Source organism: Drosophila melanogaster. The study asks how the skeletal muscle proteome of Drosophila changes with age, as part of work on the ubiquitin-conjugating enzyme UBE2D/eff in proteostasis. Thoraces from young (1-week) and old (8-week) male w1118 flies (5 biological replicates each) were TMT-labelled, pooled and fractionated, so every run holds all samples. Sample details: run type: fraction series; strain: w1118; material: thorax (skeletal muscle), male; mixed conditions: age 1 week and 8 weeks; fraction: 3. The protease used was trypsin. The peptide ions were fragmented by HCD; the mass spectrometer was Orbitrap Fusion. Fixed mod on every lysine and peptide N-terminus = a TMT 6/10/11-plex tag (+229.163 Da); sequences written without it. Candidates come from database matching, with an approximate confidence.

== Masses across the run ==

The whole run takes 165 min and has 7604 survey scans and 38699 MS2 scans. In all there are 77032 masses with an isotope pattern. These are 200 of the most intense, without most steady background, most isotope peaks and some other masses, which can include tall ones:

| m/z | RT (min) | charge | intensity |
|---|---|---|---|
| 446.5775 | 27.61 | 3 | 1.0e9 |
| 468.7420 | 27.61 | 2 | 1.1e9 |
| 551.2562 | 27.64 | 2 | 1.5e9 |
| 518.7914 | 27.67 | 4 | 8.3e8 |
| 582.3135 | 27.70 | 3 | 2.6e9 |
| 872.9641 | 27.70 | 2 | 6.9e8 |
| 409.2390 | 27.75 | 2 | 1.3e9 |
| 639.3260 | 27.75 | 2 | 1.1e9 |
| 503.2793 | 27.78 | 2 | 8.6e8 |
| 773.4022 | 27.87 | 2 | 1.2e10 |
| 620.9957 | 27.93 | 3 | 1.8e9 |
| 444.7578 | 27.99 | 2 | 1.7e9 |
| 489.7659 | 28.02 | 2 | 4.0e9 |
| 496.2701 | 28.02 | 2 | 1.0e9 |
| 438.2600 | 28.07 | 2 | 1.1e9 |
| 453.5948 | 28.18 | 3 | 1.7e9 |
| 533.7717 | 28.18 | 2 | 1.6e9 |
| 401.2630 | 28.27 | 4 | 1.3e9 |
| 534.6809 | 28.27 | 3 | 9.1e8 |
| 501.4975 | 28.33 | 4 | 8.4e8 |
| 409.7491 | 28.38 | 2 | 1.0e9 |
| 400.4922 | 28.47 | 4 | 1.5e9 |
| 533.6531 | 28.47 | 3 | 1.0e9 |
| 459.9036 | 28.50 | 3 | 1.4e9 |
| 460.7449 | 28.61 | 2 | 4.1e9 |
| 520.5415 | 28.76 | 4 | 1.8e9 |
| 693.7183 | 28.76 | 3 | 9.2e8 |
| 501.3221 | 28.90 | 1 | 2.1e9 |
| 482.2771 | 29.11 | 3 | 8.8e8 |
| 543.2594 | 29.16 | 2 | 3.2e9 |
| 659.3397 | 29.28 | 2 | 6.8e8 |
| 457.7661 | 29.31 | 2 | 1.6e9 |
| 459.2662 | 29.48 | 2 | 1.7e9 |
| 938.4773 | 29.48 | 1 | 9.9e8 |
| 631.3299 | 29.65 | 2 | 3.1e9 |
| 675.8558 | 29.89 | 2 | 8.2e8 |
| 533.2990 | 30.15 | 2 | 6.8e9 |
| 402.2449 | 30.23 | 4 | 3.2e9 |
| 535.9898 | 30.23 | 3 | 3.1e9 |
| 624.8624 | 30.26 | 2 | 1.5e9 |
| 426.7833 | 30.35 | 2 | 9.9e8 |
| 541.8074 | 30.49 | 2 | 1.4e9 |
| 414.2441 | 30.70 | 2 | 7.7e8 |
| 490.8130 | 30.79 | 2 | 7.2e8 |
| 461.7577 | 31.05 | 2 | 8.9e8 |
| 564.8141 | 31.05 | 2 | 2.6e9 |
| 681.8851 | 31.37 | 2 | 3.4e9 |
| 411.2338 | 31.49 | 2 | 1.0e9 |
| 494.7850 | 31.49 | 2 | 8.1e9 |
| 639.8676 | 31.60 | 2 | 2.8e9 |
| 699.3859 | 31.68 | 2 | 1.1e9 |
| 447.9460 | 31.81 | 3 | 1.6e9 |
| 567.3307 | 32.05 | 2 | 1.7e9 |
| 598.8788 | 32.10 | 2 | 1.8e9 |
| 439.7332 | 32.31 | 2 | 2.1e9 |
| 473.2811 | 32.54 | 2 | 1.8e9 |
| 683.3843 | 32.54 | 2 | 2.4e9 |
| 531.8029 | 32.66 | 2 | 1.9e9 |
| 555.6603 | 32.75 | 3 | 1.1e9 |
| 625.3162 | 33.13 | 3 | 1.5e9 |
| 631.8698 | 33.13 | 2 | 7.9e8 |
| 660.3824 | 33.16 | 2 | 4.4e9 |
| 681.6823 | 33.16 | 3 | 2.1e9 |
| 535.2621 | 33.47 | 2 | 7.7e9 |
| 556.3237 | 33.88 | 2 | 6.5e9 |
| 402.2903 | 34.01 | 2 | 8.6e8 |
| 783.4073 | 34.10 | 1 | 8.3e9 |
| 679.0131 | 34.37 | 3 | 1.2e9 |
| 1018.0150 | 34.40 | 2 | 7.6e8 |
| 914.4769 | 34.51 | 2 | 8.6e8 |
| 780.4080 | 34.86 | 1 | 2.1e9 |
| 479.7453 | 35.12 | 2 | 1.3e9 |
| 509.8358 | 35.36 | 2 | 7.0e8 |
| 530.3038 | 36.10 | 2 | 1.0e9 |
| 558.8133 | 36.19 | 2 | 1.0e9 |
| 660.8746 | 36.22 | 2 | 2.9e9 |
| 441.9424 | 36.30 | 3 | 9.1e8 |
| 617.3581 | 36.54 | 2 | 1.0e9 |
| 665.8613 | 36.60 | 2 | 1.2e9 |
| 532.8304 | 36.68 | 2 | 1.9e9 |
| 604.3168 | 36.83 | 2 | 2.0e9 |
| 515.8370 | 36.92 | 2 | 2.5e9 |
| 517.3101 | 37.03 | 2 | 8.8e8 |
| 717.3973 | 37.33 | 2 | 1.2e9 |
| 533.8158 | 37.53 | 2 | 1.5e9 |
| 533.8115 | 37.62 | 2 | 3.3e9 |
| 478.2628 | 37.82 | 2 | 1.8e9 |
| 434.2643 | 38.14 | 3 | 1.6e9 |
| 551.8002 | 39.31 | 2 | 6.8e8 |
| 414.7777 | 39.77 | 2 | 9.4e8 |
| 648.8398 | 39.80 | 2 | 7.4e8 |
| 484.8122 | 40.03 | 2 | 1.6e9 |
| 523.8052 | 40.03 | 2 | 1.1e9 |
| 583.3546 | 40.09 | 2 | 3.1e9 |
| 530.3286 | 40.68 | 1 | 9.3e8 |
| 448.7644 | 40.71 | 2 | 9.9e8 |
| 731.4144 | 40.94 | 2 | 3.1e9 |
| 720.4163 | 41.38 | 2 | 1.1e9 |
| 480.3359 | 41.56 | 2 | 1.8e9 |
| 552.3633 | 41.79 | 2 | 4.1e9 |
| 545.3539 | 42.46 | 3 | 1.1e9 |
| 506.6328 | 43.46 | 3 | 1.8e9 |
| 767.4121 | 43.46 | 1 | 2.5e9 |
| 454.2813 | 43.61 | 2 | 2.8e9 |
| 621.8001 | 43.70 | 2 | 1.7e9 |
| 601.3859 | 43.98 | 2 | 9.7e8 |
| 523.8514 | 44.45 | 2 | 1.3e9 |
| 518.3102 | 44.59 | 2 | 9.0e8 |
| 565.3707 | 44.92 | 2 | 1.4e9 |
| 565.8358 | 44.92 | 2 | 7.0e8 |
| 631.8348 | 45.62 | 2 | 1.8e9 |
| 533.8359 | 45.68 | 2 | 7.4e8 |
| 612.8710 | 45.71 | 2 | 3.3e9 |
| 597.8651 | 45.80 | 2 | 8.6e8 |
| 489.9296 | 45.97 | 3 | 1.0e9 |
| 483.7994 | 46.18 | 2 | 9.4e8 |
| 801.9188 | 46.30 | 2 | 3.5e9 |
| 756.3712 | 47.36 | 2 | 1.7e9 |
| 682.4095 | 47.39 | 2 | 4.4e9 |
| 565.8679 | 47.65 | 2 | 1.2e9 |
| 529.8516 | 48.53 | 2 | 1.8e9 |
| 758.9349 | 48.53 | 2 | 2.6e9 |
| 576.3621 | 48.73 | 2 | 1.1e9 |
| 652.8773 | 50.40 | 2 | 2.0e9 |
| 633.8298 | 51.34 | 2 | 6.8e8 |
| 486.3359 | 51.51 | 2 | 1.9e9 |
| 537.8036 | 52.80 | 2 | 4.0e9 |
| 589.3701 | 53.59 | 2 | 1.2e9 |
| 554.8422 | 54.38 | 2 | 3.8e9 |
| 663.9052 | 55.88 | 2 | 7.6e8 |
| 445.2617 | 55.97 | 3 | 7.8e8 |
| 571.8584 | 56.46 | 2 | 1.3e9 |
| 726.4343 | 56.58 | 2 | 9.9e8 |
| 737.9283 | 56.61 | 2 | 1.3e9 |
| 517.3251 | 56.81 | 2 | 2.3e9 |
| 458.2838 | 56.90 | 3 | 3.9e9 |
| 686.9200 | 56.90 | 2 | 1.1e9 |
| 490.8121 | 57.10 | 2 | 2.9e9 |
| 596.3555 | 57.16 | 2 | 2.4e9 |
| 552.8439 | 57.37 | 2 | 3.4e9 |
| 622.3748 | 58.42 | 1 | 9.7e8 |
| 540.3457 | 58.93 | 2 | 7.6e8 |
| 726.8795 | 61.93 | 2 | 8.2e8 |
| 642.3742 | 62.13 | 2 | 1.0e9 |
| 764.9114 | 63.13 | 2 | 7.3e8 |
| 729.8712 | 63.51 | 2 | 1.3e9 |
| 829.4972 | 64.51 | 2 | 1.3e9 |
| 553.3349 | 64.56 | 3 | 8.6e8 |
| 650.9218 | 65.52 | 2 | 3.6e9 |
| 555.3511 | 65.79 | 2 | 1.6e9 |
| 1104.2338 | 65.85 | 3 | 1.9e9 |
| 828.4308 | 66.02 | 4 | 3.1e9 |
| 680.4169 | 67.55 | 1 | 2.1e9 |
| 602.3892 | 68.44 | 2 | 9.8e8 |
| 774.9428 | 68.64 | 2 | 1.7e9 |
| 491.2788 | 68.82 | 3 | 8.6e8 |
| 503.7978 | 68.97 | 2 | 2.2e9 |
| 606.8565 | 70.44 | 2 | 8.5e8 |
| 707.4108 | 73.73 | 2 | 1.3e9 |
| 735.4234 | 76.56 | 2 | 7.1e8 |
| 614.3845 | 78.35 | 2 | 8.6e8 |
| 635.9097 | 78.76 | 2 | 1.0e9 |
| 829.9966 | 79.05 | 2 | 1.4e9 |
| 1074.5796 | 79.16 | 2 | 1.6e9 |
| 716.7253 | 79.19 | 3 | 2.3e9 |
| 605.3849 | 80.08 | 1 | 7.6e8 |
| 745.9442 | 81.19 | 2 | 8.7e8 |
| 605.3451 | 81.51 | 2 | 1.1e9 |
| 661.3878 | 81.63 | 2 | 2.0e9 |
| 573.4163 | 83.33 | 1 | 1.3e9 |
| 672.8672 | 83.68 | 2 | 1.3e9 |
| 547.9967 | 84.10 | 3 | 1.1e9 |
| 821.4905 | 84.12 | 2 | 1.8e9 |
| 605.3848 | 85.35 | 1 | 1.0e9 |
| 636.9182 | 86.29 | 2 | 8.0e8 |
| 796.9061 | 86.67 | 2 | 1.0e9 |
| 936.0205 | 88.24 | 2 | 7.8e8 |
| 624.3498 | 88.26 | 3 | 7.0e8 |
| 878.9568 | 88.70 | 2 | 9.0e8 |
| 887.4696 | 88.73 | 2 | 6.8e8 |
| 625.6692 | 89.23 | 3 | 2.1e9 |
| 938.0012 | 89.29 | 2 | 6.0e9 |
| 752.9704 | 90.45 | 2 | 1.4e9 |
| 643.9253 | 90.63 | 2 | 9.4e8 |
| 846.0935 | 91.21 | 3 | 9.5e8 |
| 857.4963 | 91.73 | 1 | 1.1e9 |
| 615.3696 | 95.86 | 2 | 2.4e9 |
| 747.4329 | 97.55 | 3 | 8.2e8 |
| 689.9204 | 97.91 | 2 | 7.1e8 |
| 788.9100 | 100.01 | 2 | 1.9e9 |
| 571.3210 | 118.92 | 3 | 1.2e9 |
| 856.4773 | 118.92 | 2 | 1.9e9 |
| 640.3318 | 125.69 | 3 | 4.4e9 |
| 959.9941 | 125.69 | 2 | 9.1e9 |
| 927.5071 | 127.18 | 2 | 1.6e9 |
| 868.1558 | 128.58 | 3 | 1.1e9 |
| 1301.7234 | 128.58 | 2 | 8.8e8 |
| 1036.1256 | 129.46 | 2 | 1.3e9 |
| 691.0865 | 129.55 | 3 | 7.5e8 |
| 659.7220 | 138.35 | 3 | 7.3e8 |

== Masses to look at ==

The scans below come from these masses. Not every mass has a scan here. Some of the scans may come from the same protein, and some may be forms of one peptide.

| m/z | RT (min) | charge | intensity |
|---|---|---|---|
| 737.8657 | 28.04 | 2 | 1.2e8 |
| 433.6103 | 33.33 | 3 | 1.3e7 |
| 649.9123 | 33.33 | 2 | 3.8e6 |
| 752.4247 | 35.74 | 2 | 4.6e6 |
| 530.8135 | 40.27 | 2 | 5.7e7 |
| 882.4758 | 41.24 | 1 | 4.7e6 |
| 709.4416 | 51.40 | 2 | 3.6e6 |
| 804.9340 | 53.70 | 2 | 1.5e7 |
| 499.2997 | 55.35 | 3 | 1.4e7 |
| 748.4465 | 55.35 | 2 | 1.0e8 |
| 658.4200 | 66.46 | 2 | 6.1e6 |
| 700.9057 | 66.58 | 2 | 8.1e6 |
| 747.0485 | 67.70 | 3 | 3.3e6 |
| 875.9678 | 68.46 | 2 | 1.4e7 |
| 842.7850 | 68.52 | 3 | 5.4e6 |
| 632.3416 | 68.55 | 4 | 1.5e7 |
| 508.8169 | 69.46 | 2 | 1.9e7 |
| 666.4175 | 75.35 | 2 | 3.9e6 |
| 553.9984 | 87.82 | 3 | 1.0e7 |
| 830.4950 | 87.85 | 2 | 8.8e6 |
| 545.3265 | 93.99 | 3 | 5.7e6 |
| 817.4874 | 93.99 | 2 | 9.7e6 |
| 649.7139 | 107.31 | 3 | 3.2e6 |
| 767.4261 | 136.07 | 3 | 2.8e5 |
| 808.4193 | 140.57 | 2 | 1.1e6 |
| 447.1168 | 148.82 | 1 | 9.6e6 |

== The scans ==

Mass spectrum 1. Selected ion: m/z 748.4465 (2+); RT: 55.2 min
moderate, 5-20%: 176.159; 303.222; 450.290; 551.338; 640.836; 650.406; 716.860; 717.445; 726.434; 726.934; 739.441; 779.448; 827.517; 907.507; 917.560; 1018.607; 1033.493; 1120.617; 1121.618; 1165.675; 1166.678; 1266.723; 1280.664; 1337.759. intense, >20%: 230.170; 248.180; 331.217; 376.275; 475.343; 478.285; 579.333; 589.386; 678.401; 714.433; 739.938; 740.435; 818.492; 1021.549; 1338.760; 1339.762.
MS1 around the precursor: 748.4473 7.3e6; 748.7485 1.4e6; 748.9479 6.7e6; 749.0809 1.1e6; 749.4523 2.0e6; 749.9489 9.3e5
Candidate: TFTVTQNVK 0.99
From: Nuclear protein MDM1 (Dmel\CG17816, A8JQV3)
Ions assigned: 230.170 is tag ion, 376.275 is y1, 579.333 is b3, 818.492 is y5, 331.217 is b1, 678.401 is b4, 589.386 is y3, 478.285 is b2, 740.435 is prec-NH3++ iso1, 739.938 is prec-NH3++, 1021.549 is b7, 475.343 is y2, 779.448 is b5, 717.445 is y4, 917.560 is y6, 1018.607 is y7, 1166.678 is y8 iso1, 303.222 is a1, 907.507 is b6, 1165.675 is y8, 1121.618 is b8 iso1, 739.441 is prec-H2O++, 1120.617 is b8, 650.406 is a4, 450.290 is a2, 551.338 is a3

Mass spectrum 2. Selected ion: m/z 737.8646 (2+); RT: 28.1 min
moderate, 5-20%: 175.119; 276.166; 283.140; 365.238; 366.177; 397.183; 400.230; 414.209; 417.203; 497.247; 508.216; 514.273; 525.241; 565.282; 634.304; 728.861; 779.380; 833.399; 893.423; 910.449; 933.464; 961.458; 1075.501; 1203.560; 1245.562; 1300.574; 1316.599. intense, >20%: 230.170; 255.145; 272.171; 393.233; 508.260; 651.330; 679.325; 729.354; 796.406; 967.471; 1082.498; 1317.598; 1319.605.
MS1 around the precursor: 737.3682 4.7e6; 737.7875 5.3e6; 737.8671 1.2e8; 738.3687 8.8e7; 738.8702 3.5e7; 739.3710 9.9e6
Candidate: YDGNPGQNQPR 0.99
From: MIP31865p1 (CG42725-RA, G2J5X5)
Ions assigned: 967.471 is y9, 679.325 is b4, 230.170 is tag ion, 508.260 is b2, 796.406 is y7, 255.145 is y2-NH3, 651.330 is a4, 272.171 is y2, 1082.498 is y10, 393.233 is b1, 729.354 is prec-NH3++, 833.399 is b6, 365.238 is a1, 525.241 is internal PGQNQ, 961.458 is b7, 565.282 is b3, 1075.501 is b8, 397.183 is internal NPGQ, 779.380 is y7-NH3, 283.140 is internal PGQ, 497.247 is y4-NH3, 175.119 is y1, 1203.560 is b9, 400.230 is y3, 728.861 is prec-H2O++, 893.423 is y8-NH3, 910.449 is y8, 933.464 is a7, 514.273 is y4

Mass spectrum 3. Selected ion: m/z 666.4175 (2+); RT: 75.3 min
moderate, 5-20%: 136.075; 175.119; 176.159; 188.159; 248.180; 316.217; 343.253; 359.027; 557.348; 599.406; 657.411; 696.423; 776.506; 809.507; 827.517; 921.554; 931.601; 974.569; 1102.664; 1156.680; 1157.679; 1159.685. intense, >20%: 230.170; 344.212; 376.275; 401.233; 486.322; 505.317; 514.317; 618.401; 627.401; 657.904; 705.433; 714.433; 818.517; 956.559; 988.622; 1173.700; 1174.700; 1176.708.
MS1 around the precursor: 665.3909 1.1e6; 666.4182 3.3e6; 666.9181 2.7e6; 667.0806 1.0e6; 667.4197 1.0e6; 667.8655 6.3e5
Candidate: NGLLSLEK 0.99
From: (S)-3-amino-2-methylpropionate transaminase (Gabat, Q8MYV0)
Ions assigned: 230.170 is tag ion, 376.275 is y1, 514.317 is b3, 705.433 is y4, 818.517 is y5, 627.401 is b4, 714.433 is b5, 401.233 is b2, 505.317 is y2, 486.322 is a3, 657.904 is prec-NH3++, 956.559 is b7, 344.212 is b1, 988.622 is y7, 618.401 is y3, 827.517 is b6, 657.411 is prec-H2O++, 316.217 is a1, 599.406 is a4, 809.507 is b6-H2O, 931.601 is y6, 696.423 is b5-H2O

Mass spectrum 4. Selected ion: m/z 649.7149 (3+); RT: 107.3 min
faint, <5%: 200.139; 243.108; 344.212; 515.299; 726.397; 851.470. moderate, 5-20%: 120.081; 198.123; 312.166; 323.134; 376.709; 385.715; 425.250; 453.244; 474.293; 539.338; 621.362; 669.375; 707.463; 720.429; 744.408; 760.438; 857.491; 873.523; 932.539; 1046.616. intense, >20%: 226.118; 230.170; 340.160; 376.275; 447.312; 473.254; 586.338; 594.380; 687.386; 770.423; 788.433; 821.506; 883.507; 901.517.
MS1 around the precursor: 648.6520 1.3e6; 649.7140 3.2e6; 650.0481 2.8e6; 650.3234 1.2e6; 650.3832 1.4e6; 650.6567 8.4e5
Candidate: NELTTLPQNIFAK 0.99
From: LP04335p (CG18249, Q86NZ3)
Ions assigned: 594.380 is y3, 788.433 is b5, 447.312 is y2, 901.517 is b6, 770.423 is b5-H2O, 376.275 is y1, 340.160 is internal PQN, 226.118 is internal PQ, 230.170 is tag ion, 883.507 is b6-H2O, 687.386 is b4, 473.254 is b2, 821.506 is y5, 586.338 is b3, 707.463 is y4, 873.523 is a6, 669.375 is b4-H2O, 453.244 is internal LPQN, 760.438 is a5, 1046.616 is y7, 198.123 is internal PQ-CO, 932.539 is y6-NH3, 120.081 is F immonium, 344.212 is b1, 515.299 is y7-NH3++, 243.108 is internal QN

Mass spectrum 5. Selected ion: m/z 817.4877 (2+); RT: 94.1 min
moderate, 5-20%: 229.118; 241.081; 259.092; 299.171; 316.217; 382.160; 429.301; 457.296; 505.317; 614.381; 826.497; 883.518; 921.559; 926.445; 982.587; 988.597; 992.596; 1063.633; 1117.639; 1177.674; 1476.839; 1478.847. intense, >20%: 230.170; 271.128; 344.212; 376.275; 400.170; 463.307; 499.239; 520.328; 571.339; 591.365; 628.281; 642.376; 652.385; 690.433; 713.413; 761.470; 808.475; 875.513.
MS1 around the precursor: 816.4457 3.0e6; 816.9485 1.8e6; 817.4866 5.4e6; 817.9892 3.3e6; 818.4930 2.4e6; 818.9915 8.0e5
Candidate: NINAAIGVFEK 0.99
From: LD23619p (Ude, Q961C4)
Ions assigned: 230.170 is tag ion, 376.275 is y1, 713.413 is b5, 344.212 is b1, 808.475 is y5, 571.339 is b3, 642.376 is b4, 652.385 is y3, 826.497 is b6, 457.296 is b2, 883.518 is b7, 921.559 is y6, 992.596 is y7, 429.301 is a2, 505.317 is y2, 982.587 is b8, 1177.674 is y9, 614.381 is a4, 1063.633 is y8, 316.217 is a1, 299.171 is internal INA

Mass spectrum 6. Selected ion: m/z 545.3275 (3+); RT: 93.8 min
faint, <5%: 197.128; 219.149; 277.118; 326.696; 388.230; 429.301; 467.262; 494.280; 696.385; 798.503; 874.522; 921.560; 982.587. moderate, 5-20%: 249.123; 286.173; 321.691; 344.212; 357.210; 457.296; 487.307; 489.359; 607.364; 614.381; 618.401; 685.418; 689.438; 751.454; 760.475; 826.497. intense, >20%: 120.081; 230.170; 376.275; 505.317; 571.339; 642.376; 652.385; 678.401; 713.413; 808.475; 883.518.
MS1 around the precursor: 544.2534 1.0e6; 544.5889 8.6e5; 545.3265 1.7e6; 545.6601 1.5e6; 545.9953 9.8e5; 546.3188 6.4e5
The same neutral mass as scan 5, at another charge and at about the same time. Recurring here: that scan's b6, b7, b8, y1, y2, y3, y5 and y6.
Candidate: NINAAIGVFEK 0.99
From: LD23619p (Ude, Q961C4)
Ions assigned: 713.413 is b5, 652.385 is y3, 642.376 is b4, 376.275 is y1, 505.317 is y2, 883.518 is b7, 808.475 is y5, 571.339 is b3, 120.081 is F immonium, 230.170 is tag ion, 457.296 is b2, 826.497 is b6, 614.381 is a4, 685.418 is a5, 344.212 is b1, 751.454 is y4, 487.307 is y2-H2O, 249.123 is internal FE-CO, 982.587 is b8, 921.560 is y6, 429.301 is a2, 326.696 is y3++, 277.118 is internal FE, 798.503 is a6, 696.385 is b5-NH3

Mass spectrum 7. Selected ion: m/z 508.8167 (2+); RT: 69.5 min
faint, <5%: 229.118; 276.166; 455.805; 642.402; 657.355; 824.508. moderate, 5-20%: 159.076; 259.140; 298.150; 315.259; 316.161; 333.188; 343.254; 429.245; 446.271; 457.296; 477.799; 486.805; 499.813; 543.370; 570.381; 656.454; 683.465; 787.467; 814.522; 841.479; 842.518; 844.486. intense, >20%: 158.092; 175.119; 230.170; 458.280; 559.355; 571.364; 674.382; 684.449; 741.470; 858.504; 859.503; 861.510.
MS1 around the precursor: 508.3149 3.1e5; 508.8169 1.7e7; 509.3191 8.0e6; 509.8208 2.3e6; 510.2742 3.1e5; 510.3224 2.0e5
Candidate: IDLLGTR 0.35; LDIIGTR 0.30; IDLIGTR 0.30
Leucine and isoleucine cannot be told apart here.
From: WASH complex subunit 4 (SWIP, Q9VXH9) (or a close relative)
Ions assigned for the leading candidate: 458.280 is b2, 559.355 is y5, 571.364 is b3, 175.119 is y1, 230.170 is tag ion, 741.470 is b5, 684.449 is b4, 674.382 is y6, 158.092 is y1-NH3, 316.161 is y3-NH3, 343.254 is b1, 315.259 is a1, 259.140 is y2-NH3, 499.813 is prec-H2O++, 446.271 is y4, 814.522 is a6, 543.370 is a3, 656.454 is a4, 333.188 is y3, 429.245 is y4-NH3, 842.518 is b6, 159.076 is internal GT, 824.508 is b6-H2O, 229.118 is internal DL, 657.355 is y6-NH3, 276.166 is y2

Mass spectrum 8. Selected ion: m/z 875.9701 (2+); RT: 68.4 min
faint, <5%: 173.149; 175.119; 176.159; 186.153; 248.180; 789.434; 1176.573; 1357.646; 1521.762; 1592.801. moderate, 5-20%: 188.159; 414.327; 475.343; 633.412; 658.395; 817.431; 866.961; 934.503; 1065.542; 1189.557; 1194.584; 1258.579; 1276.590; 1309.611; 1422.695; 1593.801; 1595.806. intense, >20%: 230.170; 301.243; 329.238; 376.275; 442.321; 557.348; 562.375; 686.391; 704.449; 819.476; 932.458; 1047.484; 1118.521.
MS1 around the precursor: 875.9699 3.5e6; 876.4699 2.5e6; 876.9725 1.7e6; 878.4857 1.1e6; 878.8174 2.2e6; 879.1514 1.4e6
Candidate: VIDEMDDAASVK 0.99
From: Restin homolog (CLIP-190, Q9VJE5)
Ions assigned: 230.170 is tag ion, 557.348 is b3, 376.275 is y1, 329.238 is b1, 1047.484 is b7, 704.449 is y5, 301.243 is a1, 562.375 is y3, 686.391 is b4, 442.321 is b2, 932.458 is b6, 819.476 is y6, 1118.521 is b8, 475.343 is y2, 633.412 is y4, 1194.584 is y9, 1189.557 is b9, 1422.695 is y11, 1309.611 is y10, 934.503 is y7, 1276.590 is b10, 817.431 is b5, 1065.542 is y8, 1258.579 is b10-H2O, 658.395 is a4, 414.327 is a2, 866.961 is prec-H2O++, 1357.646 is b11-H2O, 1176.573 is y9-H2O, 789.434 is a5

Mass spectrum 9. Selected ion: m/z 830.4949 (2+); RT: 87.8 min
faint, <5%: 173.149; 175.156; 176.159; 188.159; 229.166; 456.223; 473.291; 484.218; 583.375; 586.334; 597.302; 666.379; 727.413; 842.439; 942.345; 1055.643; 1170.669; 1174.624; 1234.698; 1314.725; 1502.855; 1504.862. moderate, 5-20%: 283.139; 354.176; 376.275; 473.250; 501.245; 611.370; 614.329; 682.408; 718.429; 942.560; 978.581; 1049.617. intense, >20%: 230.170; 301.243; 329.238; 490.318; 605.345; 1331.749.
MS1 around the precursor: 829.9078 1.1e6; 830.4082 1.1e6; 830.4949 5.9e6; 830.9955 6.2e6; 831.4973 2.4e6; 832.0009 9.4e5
Candidate: VPGQAFLIDNK 0.99
From: Nuclear protein MDM1 (Dmel\CG17816, A8JQV3)
Ions assigned: 230.170 is tag ion, 329.238 is b1, 301.243 is a1, 490.318 is y2, 1331.749 is y10, 605.345 is y3, 376.275 is y1, 718.429 is y4, 283.139 is internal PGQ, 978.581 is y6, 354.176 is internal PGQA, 501.245 is internal PGQAF, 614.329 is internal PGQAFL, 1049.617 is y7, 611.370 is b4, 682.408 is b5, 942.560 is b7, 1170.669 is b9, 1314.725 is y10-NH3, 1234.698 is y9, 473.291 is y2-NH3, 666.379 is y10++, 1055.643 is b8, 583.375 is a4

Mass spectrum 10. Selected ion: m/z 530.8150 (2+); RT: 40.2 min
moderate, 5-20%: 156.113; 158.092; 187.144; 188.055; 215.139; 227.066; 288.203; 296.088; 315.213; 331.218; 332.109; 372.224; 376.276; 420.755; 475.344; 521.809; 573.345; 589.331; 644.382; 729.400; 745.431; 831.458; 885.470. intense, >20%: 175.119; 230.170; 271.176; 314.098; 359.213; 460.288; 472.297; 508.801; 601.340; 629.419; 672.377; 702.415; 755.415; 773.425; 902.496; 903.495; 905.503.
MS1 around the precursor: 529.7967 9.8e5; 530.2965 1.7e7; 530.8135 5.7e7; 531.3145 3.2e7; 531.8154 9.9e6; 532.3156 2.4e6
Candidate: ELEATIR 0.99
From: Flotillin-1 (Flo1, O61491)
Ions assigned: 175.119 is y1, 773.425 is b5, 601.340 is b3, 672.377 is b4, 460.288 is y4, 230.170 is tag ion, 359.213 is b1, 702.415 is y6, 755.415 is b5-H2O, 472.297 is b2, 271.176 is y2-NH3, 158.092 is y1-NH3, 331.218 is a1, 521.809 is prec-H2O++, 745.431 is a5, 589.331 is y5, 573.345 is a3, 187.144 is internal TI-CO, 288.203 is y2, 215.139 is internal TI, 644.382 is a4, 372.224 is y3-NH3

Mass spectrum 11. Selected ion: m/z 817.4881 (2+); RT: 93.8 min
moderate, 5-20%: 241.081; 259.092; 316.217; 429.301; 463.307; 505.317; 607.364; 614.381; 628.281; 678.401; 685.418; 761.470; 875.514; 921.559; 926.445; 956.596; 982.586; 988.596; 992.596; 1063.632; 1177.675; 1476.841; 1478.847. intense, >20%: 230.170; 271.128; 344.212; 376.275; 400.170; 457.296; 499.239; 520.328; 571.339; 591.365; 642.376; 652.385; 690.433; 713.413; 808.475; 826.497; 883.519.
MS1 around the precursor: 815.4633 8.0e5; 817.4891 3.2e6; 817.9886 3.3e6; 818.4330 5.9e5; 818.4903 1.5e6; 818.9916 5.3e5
The same precursor as scan 5 and at about the same time. The peaks in common include scan 5's y1, y2, y3, y5, y6, y7, y8 and y9.
Candidate: NINAAIGVFEK 0.99
From: LD23619p (Ude, Q961C4)
Ions assigned: 230.170 is tag ion, 376.275 is y1, 713.413 is b5, 344.212 is b1, 808.475 is y5, 571.339 is b3, 642.376 is b4, 652.385 is y3, 457.296 is b2, 826.497 is b6, 883.519 is b7, 921.559 is y6, 429.301 is a2, 505.317 is y2, 992.596 is y7, 982.586 is b8, 1177.675 is y9, 614.381 is a4, 316.217 is a1, 1063.632 is y8, 685.418 is a5

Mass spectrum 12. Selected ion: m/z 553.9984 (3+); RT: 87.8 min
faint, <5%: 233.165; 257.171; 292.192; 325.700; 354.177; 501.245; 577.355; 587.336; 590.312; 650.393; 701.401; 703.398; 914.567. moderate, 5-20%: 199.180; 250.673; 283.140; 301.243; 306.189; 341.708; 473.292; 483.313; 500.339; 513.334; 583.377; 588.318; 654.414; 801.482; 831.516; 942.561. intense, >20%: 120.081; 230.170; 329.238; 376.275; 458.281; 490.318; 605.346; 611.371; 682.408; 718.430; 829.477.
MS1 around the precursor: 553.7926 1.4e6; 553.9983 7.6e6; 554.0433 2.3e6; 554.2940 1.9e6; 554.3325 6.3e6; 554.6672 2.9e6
The same neutral mass as scan 9, in a different charge state and at about the same time. Recurring here: scan 9's b1, b4, b5, b7, y1, y2, y3 and y4.
Candidate: VPGQAFLIDNK 0.99
From: Nuclear protein MDM1 (Dmel\CG17816, A8JQV3)
Ions assigned: 682.408 is b5, 605.346 is y3, 120.081 is F immonium, 490.318 is y2, 829.477 is b6, 611.371 is b4, 718.430 is y4, 329.238 is b1, 230.170 is tag ion, 376.275 is y1, 831.516 is y5, 942.561 is b7, 483.313 is b3, 654.414 is a5, 801.482 is a6, 301.243 is a1, 588.318 is y3-NH3, 283.140 is internal PGQ, 473.292 is y2-NH3, 583.377 is a4, 354.177 is internal PGQA, 587.336 is y3-H2O, 501.245 is internal PGQAF, 914.567 is a7, 701.401 is y4-NH3

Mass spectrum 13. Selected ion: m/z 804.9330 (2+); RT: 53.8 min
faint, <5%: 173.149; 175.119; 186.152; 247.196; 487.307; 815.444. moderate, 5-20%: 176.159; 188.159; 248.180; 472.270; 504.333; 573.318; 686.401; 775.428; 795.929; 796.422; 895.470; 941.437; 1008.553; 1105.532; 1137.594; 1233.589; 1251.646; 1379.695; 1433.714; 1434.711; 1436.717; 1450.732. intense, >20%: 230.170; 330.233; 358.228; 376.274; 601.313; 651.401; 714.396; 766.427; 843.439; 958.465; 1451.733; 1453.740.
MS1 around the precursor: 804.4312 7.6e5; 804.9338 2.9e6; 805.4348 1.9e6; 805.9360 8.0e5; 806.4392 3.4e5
Candidate: QNELEDFQK 0.99
From: Restin homolog (CLIP-190, Q9VJE5)
Ions assigned: 230.170 is tag ion, 958.465 is b6, 651.401 is y3, 601.313 is b3, 376.274 is y1, 358.228 is b1, 330.233 is a1, 766.427 is y4, 843.439 is b5, 714.396 is b4, 504.333 is y2, 895.470 is y5, 796.422 is prec-NH3++, 573.318 is a3, 472.270 is b2, 1008.553 is y6, 1251.646 is y8, 1105.532 is b7, 1233.589 is b8, 686.401 is a4, 795.929 is prec-H2O++, 941.437 is b6-NH3, 1137.594 is y7, 815.444 is a5, 487.307 is y2-NH3

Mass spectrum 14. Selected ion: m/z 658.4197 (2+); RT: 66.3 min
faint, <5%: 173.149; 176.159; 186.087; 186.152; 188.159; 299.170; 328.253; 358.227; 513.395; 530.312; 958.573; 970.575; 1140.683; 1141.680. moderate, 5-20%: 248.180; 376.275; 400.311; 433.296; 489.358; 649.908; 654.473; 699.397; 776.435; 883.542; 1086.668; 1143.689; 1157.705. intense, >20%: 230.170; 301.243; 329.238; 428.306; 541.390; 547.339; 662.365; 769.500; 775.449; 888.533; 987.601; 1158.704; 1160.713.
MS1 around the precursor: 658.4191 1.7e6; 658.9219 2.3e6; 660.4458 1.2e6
Candidate: VVLIDNGK 0.99
From: Glycosaminoglycan xylosylkinase homolog (CG3631, Q95T10)
Ions assigned: 230.170 is tag ion, 329.238 is b1, 428.306 is b2, 547.339 is y3, 541.390 is b3, 662.365 is y4, 301.243 is a1, 987.601 is y7, 888.533 is y6, 769.500 is b5, 775.449 is y5, 376.275 is y1, 654.473 is b4, 433.296 is y2, 400.311 is a2, 649.908 is prec-NH3++, 883.542 is b6, 513.395 is a3, 530.312 is y3-NH3, 970.575 is y7-NH3

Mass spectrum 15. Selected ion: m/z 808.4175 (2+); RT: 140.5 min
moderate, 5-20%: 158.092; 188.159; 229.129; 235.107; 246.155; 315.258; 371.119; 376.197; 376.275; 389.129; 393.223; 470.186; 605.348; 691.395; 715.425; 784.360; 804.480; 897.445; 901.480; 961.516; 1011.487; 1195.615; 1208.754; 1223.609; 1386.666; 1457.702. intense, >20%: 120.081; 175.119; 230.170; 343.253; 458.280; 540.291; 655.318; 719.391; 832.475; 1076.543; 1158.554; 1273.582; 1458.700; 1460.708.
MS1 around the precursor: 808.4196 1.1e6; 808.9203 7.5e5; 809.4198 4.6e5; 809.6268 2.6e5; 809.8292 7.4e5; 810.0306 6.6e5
Candidate: LDFNIEDFFAR 0.99
From: LD36341p (Smg5, Q9V414)
Ions assigned: 540.291 is y4, 230.170 is tag ion, 1076.543 is b7, 458.280 is b2, 719.391 is b4, 1158.554 is y9, 175.119 is y1, 120.081 is F immonium, 832.475 is b5, 655.318 is y5, 1273.582 is y10, 343.253 is b1, 315.258 is a1, 1223.609 is b8, 605.348 is b3, 961.516 is b6, 229.129 is y2-NH3, 1011.487 is y8, 804.480 is a5, 376.197 is y3-NH3, 158.092 is y1-NH3, 1195.615 is a8, 393.223 is y3, 246.155 is y2, 691.395 is a4, 784.360 is y6, 897.445 is y7

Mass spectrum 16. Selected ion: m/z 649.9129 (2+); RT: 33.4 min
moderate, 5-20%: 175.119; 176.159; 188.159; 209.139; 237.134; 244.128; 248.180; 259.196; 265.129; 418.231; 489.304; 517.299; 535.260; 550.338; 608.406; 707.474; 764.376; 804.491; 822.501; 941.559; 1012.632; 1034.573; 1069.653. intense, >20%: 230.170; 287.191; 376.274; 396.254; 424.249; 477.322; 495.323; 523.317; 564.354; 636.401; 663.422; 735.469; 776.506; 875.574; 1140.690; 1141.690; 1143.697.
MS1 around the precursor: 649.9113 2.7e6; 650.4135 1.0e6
Candidate: GHVLVSTK 0.99
From: Nitrilase and fragile histidine triad fusion protein NitFhit (NitFhit, O76464)
Ions assigned: 424.249 is b2, 230.170 is tag ion, 523.317 is b3, 564.354 is y3, 636.401 is b4, 776.506 is y5, 663.422 is y4, 735.469 is b5, 396.254 is a2, 287.191 is b1, 376.274 is y1, 495.323 is a3, 875.574 is y6, 477.322 is y2, 237.134 is internal HV, 822.501 is b6, 608.406 is a4, 1012.632 is y7, 707.474 is a5, 259.196 is a1, 804.491 is b6-H2O, 209.139 is internal HV-CO

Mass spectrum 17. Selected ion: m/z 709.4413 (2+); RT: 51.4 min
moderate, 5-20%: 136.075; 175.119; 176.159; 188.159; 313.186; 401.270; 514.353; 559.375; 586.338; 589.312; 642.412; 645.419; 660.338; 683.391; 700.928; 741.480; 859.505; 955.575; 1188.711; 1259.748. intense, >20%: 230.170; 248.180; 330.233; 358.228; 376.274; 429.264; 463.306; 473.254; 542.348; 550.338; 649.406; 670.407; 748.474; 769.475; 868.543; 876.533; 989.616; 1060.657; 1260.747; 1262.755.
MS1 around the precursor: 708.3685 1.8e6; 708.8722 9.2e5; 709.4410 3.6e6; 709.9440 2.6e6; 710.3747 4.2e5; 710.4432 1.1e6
Candidate: QALQVVSSK 0.99
From: LD24657p (DmP29, Q9W0X3)
Ions assigned: 230.170 is tag ion, 670.407 is b4, 358.228 is b1, 429.264 is b2, 550.338 is y3, 649.406 is y4, 542.348 is b3, 769.475 is b5, 376.274 is y1, 748.474 is y5, 876.533 is y6, 868.543 is b6, 330.233 is a1, 1060.657 is y8, 463.306 is y2, 989.616 is y7, 700.928 is prec-NH3++, 401.270 is a2, 642.412 is a4, 514.353 is a3, 955.575 is b7, 859.505 is y6-NH3, 313.186 is internal ALQ, 741.480 is a5

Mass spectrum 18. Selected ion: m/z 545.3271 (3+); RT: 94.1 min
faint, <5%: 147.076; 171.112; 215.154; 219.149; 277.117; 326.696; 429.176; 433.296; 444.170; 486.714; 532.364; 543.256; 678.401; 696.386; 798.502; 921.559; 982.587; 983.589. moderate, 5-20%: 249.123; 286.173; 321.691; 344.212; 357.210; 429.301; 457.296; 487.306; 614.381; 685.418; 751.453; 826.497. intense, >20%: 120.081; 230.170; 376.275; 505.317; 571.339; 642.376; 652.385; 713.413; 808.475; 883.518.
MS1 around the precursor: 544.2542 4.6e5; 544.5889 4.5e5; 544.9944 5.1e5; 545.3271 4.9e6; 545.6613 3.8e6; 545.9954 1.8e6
The same precursor as scan 6 and at about the same time. The peaks in common include scan 6's b8, y1, y2, y3, y3++, y4, y5 and y6.
Candidate: NINAAIGVFEK 0.99
From: LD23619p (Ude, Q961C4)
Ions assigned: 713.413 is b5, 652.385 is y3, 642.376 is b4, 376.275 is y1, 505.317 is y2, 883.518 is b7, 571.339 is b3, 808.475 is y5, 120.081 is F immonium, 230.170 is tag ion, 457.296 is b2, 826.497 is b6, 614.381 is a4, 344.212 is b1, 685.418 is a5, 751.453 is y4, 487.306 is y2-H2O, 249.123 is internal FE-CO, 429.301 is a2, 921.559 is y6, 277.117 is internal FE, 983.589 is b8 iso1, 982.587 is b8, 326.696 is y3++, 696.386 is b5-NH3, 171.112 is internal IG, 798.502 is a6

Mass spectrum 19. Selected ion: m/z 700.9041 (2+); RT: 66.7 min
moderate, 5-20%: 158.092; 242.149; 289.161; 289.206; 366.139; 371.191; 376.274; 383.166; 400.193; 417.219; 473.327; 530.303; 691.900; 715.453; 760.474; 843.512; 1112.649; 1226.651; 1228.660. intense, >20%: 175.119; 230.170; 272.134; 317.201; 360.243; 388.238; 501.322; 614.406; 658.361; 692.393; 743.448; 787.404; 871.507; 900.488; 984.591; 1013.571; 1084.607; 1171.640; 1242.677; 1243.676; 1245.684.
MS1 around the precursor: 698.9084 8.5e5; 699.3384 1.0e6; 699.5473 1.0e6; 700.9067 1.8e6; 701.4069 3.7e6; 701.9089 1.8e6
Candidate: SALLEQLQNR 0.99
From: Restin homolog (CLIP-190, Q9VJE5)
Ions assigned: 501.322 is b3, 230.170 is tag ion, 743.448 is b5, 614.406 is b4, 871.507 is b6, 388.238 is b2, 658.361 is y5, 175.119 is y1, 317.201 is b1, 900.488 is y7, 1084.607 is y9, 1013.571 is y8, 787.404 is y6, 984.591 is b7, 272.134 is y2-NH3, 360.243 is a2, 692.393 is prec-NH3++, 473.327 is a3, 289.206 is a1, 691.900 is prec-H2O++, 530.303 is y4, 843.512 is a6, 289.161 is y2, 371.191 is internal LEQ, 400.193 is y3-NH3, 715.453 is a5, 158.092 is y1-NH3, 242.149 is internal QL, 417.219 is y3, 1112.649 is b8

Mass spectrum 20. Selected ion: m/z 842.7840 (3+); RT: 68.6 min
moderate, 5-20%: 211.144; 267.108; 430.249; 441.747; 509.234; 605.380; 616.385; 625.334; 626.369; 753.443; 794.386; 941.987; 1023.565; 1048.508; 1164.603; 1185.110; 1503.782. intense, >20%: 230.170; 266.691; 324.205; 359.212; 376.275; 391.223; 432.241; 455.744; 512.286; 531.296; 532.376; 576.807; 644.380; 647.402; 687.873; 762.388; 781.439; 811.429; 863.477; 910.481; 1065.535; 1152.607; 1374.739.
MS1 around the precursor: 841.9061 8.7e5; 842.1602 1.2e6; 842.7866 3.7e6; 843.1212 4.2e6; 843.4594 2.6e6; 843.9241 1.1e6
Candidate: EATLHELEPLVSDTDDRK 0.99
From: Nuclear protein MDM1 (Dmel\CG17816, A8JQV3)
Ions assigned: 644.380 is b4, 455.744 is b6++, 230.170 is tag ion, 1374.739 is y10, 391.223 is b5++, 687.873 is y10++, 531.296 is b3, 910.481 is b6, 266.691 is y2++, 1065.535 is y7, 432.241 is y5++, 324.205 is y3++, 376.275 is y1, 576.807 is b8++, 532.376 is y2, 647.402 is y3, 781.439 is b5, 359.212 is b1, 1152.607 is b8, 863.477 is y5, 512.286 is b7++, 1023.565 is b7, 1164.603 is y8, 430.249 is b2, 616.385 is a4, 267.108 is internal HE, 753.443 is a5, 626.369 is b4-H2O, 941.987 is y14++, 1503.782 is y11, 509.234 is internal HELE, 625.334 is b9++, 1048.508 is y7-NH3, 211.144 is internal PL

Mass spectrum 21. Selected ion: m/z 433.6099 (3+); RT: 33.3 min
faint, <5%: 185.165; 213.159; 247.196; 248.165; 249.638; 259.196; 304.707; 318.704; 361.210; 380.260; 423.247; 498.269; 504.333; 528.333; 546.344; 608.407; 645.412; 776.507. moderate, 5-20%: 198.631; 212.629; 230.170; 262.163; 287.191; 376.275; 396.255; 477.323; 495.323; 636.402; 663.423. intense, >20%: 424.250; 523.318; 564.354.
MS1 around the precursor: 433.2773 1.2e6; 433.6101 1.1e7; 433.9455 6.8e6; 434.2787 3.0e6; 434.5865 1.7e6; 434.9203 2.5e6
Same neutral mass as scan 16, at another charge and at about the same time. The peaks in common include scan 16's b2, b3, b4, y1, y2, y3, y4 and y5.
Candidate: GHVLVSTK 0.99
From: Nitrilase and fragile histidine triad fusion protein NitFhit (NitFhit, O76464)
Ions assigned: 424.250 is b2, 564.354 is y3, 523.318 is b3, 396.255 is a2, 663.423 is y4, 376.275 is y1, 230.170 is tag ion, 477.323 is y2, 495.323 is a3, 212.629 is b2++, 287.191 is b1, 262.163 is b3++, 636.402 is b4, 185.165 is internal VL-CO, 776.507 is y5, 546.344 is y3-H2O, 318.704 is b4++, 608.407 is a4, 213.159 is internal VL, 645.412 is y4-H2O, 259.196 is a1

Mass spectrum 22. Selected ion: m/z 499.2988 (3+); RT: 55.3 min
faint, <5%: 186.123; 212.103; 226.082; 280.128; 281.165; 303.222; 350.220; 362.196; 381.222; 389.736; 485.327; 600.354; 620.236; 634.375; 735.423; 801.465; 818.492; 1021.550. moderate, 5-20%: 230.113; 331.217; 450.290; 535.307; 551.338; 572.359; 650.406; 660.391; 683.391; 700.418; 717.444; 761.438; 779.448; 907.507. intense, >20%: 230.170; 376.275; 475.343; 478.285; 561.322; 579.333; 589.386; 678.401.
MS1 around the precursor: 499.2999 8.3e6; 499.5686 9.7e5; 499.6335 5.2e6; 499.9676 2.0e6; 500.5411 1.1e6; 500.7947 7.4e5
The same neutral mass as scan 1, at another charge and at about the same time. Recurring here: scan 1's b5, b6, b7, y1, y2, y3, y4 and y5.
Candidate: TFTVTQNVK 0.99
From: Nuclear protein MDM1 (Dmel\CG17816, A8JQV3)
Ions assigned: 579.333 is b3, 376.275 is y1, 589.386 is y3, 678.401 is b4, 475.343 is y2, 478.285 is b2, 561.322 is b3-H2O, 230.170 is tag ion, 700.418 is y4-NH3, 761.438 is b5-H2O, 331.217 is b1, 551.338 is a3, 650.406 is a4, 779.448 is b5, 660.391 is b4-H2O, 572.359 is y3-NH3, 230.113 is internal TQ, 717.444 is y4, 907.507 is b6, 450.290 is a2, 801.465 is y5-NH3, 818.492 is y5, 212.103 is internal TQ-H2O, 1021.550 is b7, 303.222 is a1

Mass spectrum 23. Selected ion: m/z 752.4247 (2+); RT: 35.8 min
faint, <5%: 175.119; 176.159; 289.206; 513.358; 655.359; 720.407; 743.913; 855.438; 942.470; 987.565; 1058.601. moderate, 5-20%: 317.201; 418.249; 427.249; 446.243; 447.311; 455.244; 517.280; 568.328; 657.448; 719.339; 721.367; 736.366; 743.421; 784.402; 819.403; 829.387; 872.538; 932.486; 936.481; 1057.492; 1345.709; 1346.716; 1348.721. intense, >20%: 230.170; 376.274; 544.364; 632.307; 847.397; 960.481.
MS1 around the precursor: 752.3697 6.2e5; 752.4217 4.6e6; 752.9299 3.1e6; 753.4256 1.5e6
Candidate: SEADSQIPAK 0.99
From: Myb-binding protein 1A (Mybbp1A, Q9W5E4)
Ions assigned: 544.364 is y3, 847.397 is b6, 632.307 is b4, 230.170 is tag ion, 960.481 is b7, 376.274 is y1, 447.311 is y2, 819.403 is a6, 872.538 is y6, 446.243 is b2, 719.339 is b5, 657.448 is y4, 932.486 is a7, 829.387 is b6-H2O, 517.280 is b3, 317.201 is b1, 418.249 is a2, 743.421 is prec-H2O++, 743.913 is prec-NH3++, 289.206 is a1, 1058.601 is y8, 987.565 is y7, 942.470 is b7-H2O

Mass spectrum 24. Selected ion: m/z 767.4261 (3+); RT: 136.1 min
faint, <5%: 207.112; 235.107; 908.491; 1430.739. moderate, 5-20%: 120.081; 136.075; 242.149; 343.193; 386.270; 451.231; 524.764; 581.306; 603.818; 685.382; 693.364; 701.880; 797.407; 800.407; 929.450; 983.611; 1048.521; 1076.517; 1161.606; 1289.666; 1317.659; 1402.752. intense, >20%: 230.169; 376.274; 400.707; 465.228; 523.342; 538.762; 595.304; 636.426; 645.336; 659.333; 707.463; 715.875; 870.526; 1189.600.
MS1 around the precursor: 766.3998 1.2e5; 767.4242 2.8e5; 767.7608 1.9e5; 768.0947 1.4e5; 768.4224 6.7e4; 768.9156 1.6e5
Candidate: RPSDDEFLQLYALFK 0.99
From: Acyl-CoA-binding protein homolog (Acbp2, P42281)
Ions assigned: 659.333 is b9++, 523.342 is y2, 707.463 is y4, 870.526 is y5, 376.274 is y1, 636.426 is y3, 400.707 is b5++, 538.762 is b7++, 595.304 is b8++, 465.228 is b6++, 230.169 is tag ion, 715.875 is b10++, 1189.600 is b8, 1076.517 is b7, 1317.659 is b9, 1161.606 is a8, 983.611 is y6, 800.407 is b5, 136.075 is Y immonium, 929.450 is b6, 1048.521 is a7, 120.081 is F immonium, 797.407 is b11++, 685.382 is b4, 343.193 is b4++, 1402.752 is a10, 386.270 is b1, 242.149 is internal LQ, 1289.666 is a9, 1430.739 is b10, 207.112 is internal YA-CO, 235.107 is internal YA

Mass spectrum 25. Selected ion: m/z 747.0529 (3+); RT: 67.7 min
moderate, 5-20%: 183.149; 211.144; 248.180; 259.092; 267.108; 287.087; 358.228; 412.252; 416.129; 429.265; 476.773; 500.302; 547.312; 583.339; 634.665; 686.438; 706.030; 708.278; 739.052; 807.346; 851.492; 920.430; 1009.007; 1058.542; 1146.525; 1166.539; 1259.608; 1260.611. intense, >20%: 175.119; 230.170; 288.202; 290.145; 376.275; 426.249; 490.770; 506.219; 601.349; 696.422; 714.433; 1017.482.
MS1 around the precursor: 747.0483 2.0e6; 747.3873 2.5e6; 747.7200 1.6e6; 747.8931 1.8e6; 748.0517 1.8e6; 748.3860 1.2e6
Candidate: QAATLHELEPLVSDTDDR 0.99
From: a variant or close relative of Nuclear protein MDM1 (Dmel\CG17816, A8JQV3)
Ions assigned: 714.433 is b5, 1017.482 is y9, 601.349 is b4, 490.770 is b7++, 230.170 is tag ion, 426.249 is b6++, 290.145 is y2, 175.119 is y1, 506.219 is y4, 696.422 is b5-H2O, 500.302 is b3, 807.346 is y7, 583.339 is b4-H2O, 708.278 is y6, 211.144 is internal PL, 1260.611 is y11 iso1, 686.438 is a5, 1259.608 is y11, 429.265 is b2, 267.108 is internal HE, 1146.525 is y10, 183.149 is internal PL-CO, 547.312 is b8++, 358.228 is b1, 920.430 is y8, 851.492 is b6

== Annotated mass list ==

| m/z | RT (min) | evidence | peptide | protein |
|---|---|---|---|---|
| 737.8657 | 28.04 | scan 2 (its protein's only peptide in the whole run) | YDGNPGQNQPR | MIP31865p1 (G2J5X5) (rests on one peptide) |
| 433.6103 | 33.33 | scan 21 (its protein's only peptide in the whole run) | GHVLVSTK | NitFhit (rests on one peptide) |
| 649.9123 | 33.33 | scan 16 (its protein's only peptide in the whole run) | GHVLVSTK | NitFhit (rests on one peptide) |
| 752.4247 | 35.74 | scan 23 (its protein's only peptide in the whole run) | SEADSQIPAK | Mybbp1A (rests on one peptide) |
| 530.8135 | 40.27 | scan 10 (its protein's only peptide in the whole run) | ELEATIR | Flo1 (rests on one peptide) |
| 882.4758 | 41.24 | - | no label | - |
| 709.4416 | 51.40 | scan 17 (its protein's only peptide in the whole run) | QALQVVSSK | DmP29 (rests on one peptide) |
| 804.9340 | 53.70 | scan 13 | QNELEDFQK | CLIP-190 |
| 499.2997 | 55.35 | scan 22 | TFTVTQNVK | Nuclear protein MDM1 (A8JQV3) |
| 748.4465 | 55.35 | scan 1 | TFTVTQNVK | Nuclear protein MDM1 (A8JQV3) |
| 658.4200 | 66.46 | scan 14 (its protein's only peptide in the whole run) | VVLIDNGK | CG3631 (rests on one peptide) |
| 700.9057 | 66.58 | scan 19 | SALLEQLQNR | CLIP-190 |
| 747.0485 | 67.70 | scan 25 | QAATLHELEPLVSDTDDR | a variant or close relative of Nuclear protein MDM1 (A8JQV3) |
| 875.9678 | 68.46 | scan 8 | VIDEMDDAASVK | CLIP-190 |
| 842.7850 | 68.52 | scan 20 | EATLHELEPLVSDTDDRK | Nuclear protein MDM1 (A8JQV3) |
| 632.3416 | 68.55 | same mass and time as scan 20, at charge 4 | EATLHELEPLVSDTDDRK | Nuclear protein MDM1 (A8JQV3) |
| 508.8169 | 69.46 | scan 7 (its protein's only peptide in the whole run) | IDLLGTR (I or L uncertain) | SWIP (or a close relative) (rests on one peptide) |
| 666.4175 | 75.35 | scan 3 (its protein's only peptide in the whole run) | NGLLSLEK | Gabat (rests on one peptide) |
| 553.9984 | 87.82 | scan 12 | VPGQAFLIDNK | Nuclear protein MDM1 (A8JQV3) |
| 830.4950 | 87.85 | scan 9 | VPGQAFLIDNK | Nuclear protein MDM1 (A8JQV3) |
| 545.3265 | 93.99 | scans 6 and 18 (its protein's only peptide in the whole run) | NINAAIGVFEK | Ude (rests on one peptide) |
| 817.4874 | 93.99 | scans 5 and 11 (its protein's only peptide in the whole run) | NINAAIGVFEK | Ude (rests on one peptide) |
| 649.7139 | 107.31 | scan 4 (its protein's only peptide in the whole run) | NELTTLPQNIFAK | LP04335p (Q86NZ3) (rests on one peptide) |
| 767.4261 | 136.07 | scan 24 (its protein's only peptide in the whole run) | RPSDDEFLQLYALFK | Acbp2 (rests on one peptide) |
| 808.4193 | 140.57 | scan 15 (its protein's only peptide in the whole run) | LDFNIEDFFAR | Smg5 (rests on one peptide) |
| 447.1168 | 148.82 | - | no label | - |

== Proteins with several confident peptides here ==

- Scans 1, 9, 12, 20, 22 and 25: 4 peptides of Nuclear protein MDM1 (Dmel\CG17816, A8JQV3) or of its close relatives.
- Scans 8, 13 and 19: 3 peptides of Restin homolog (CLIP-190, Q9VJE5). These scans cover residues 740-748 and 1480-1501 of its 1690 residues.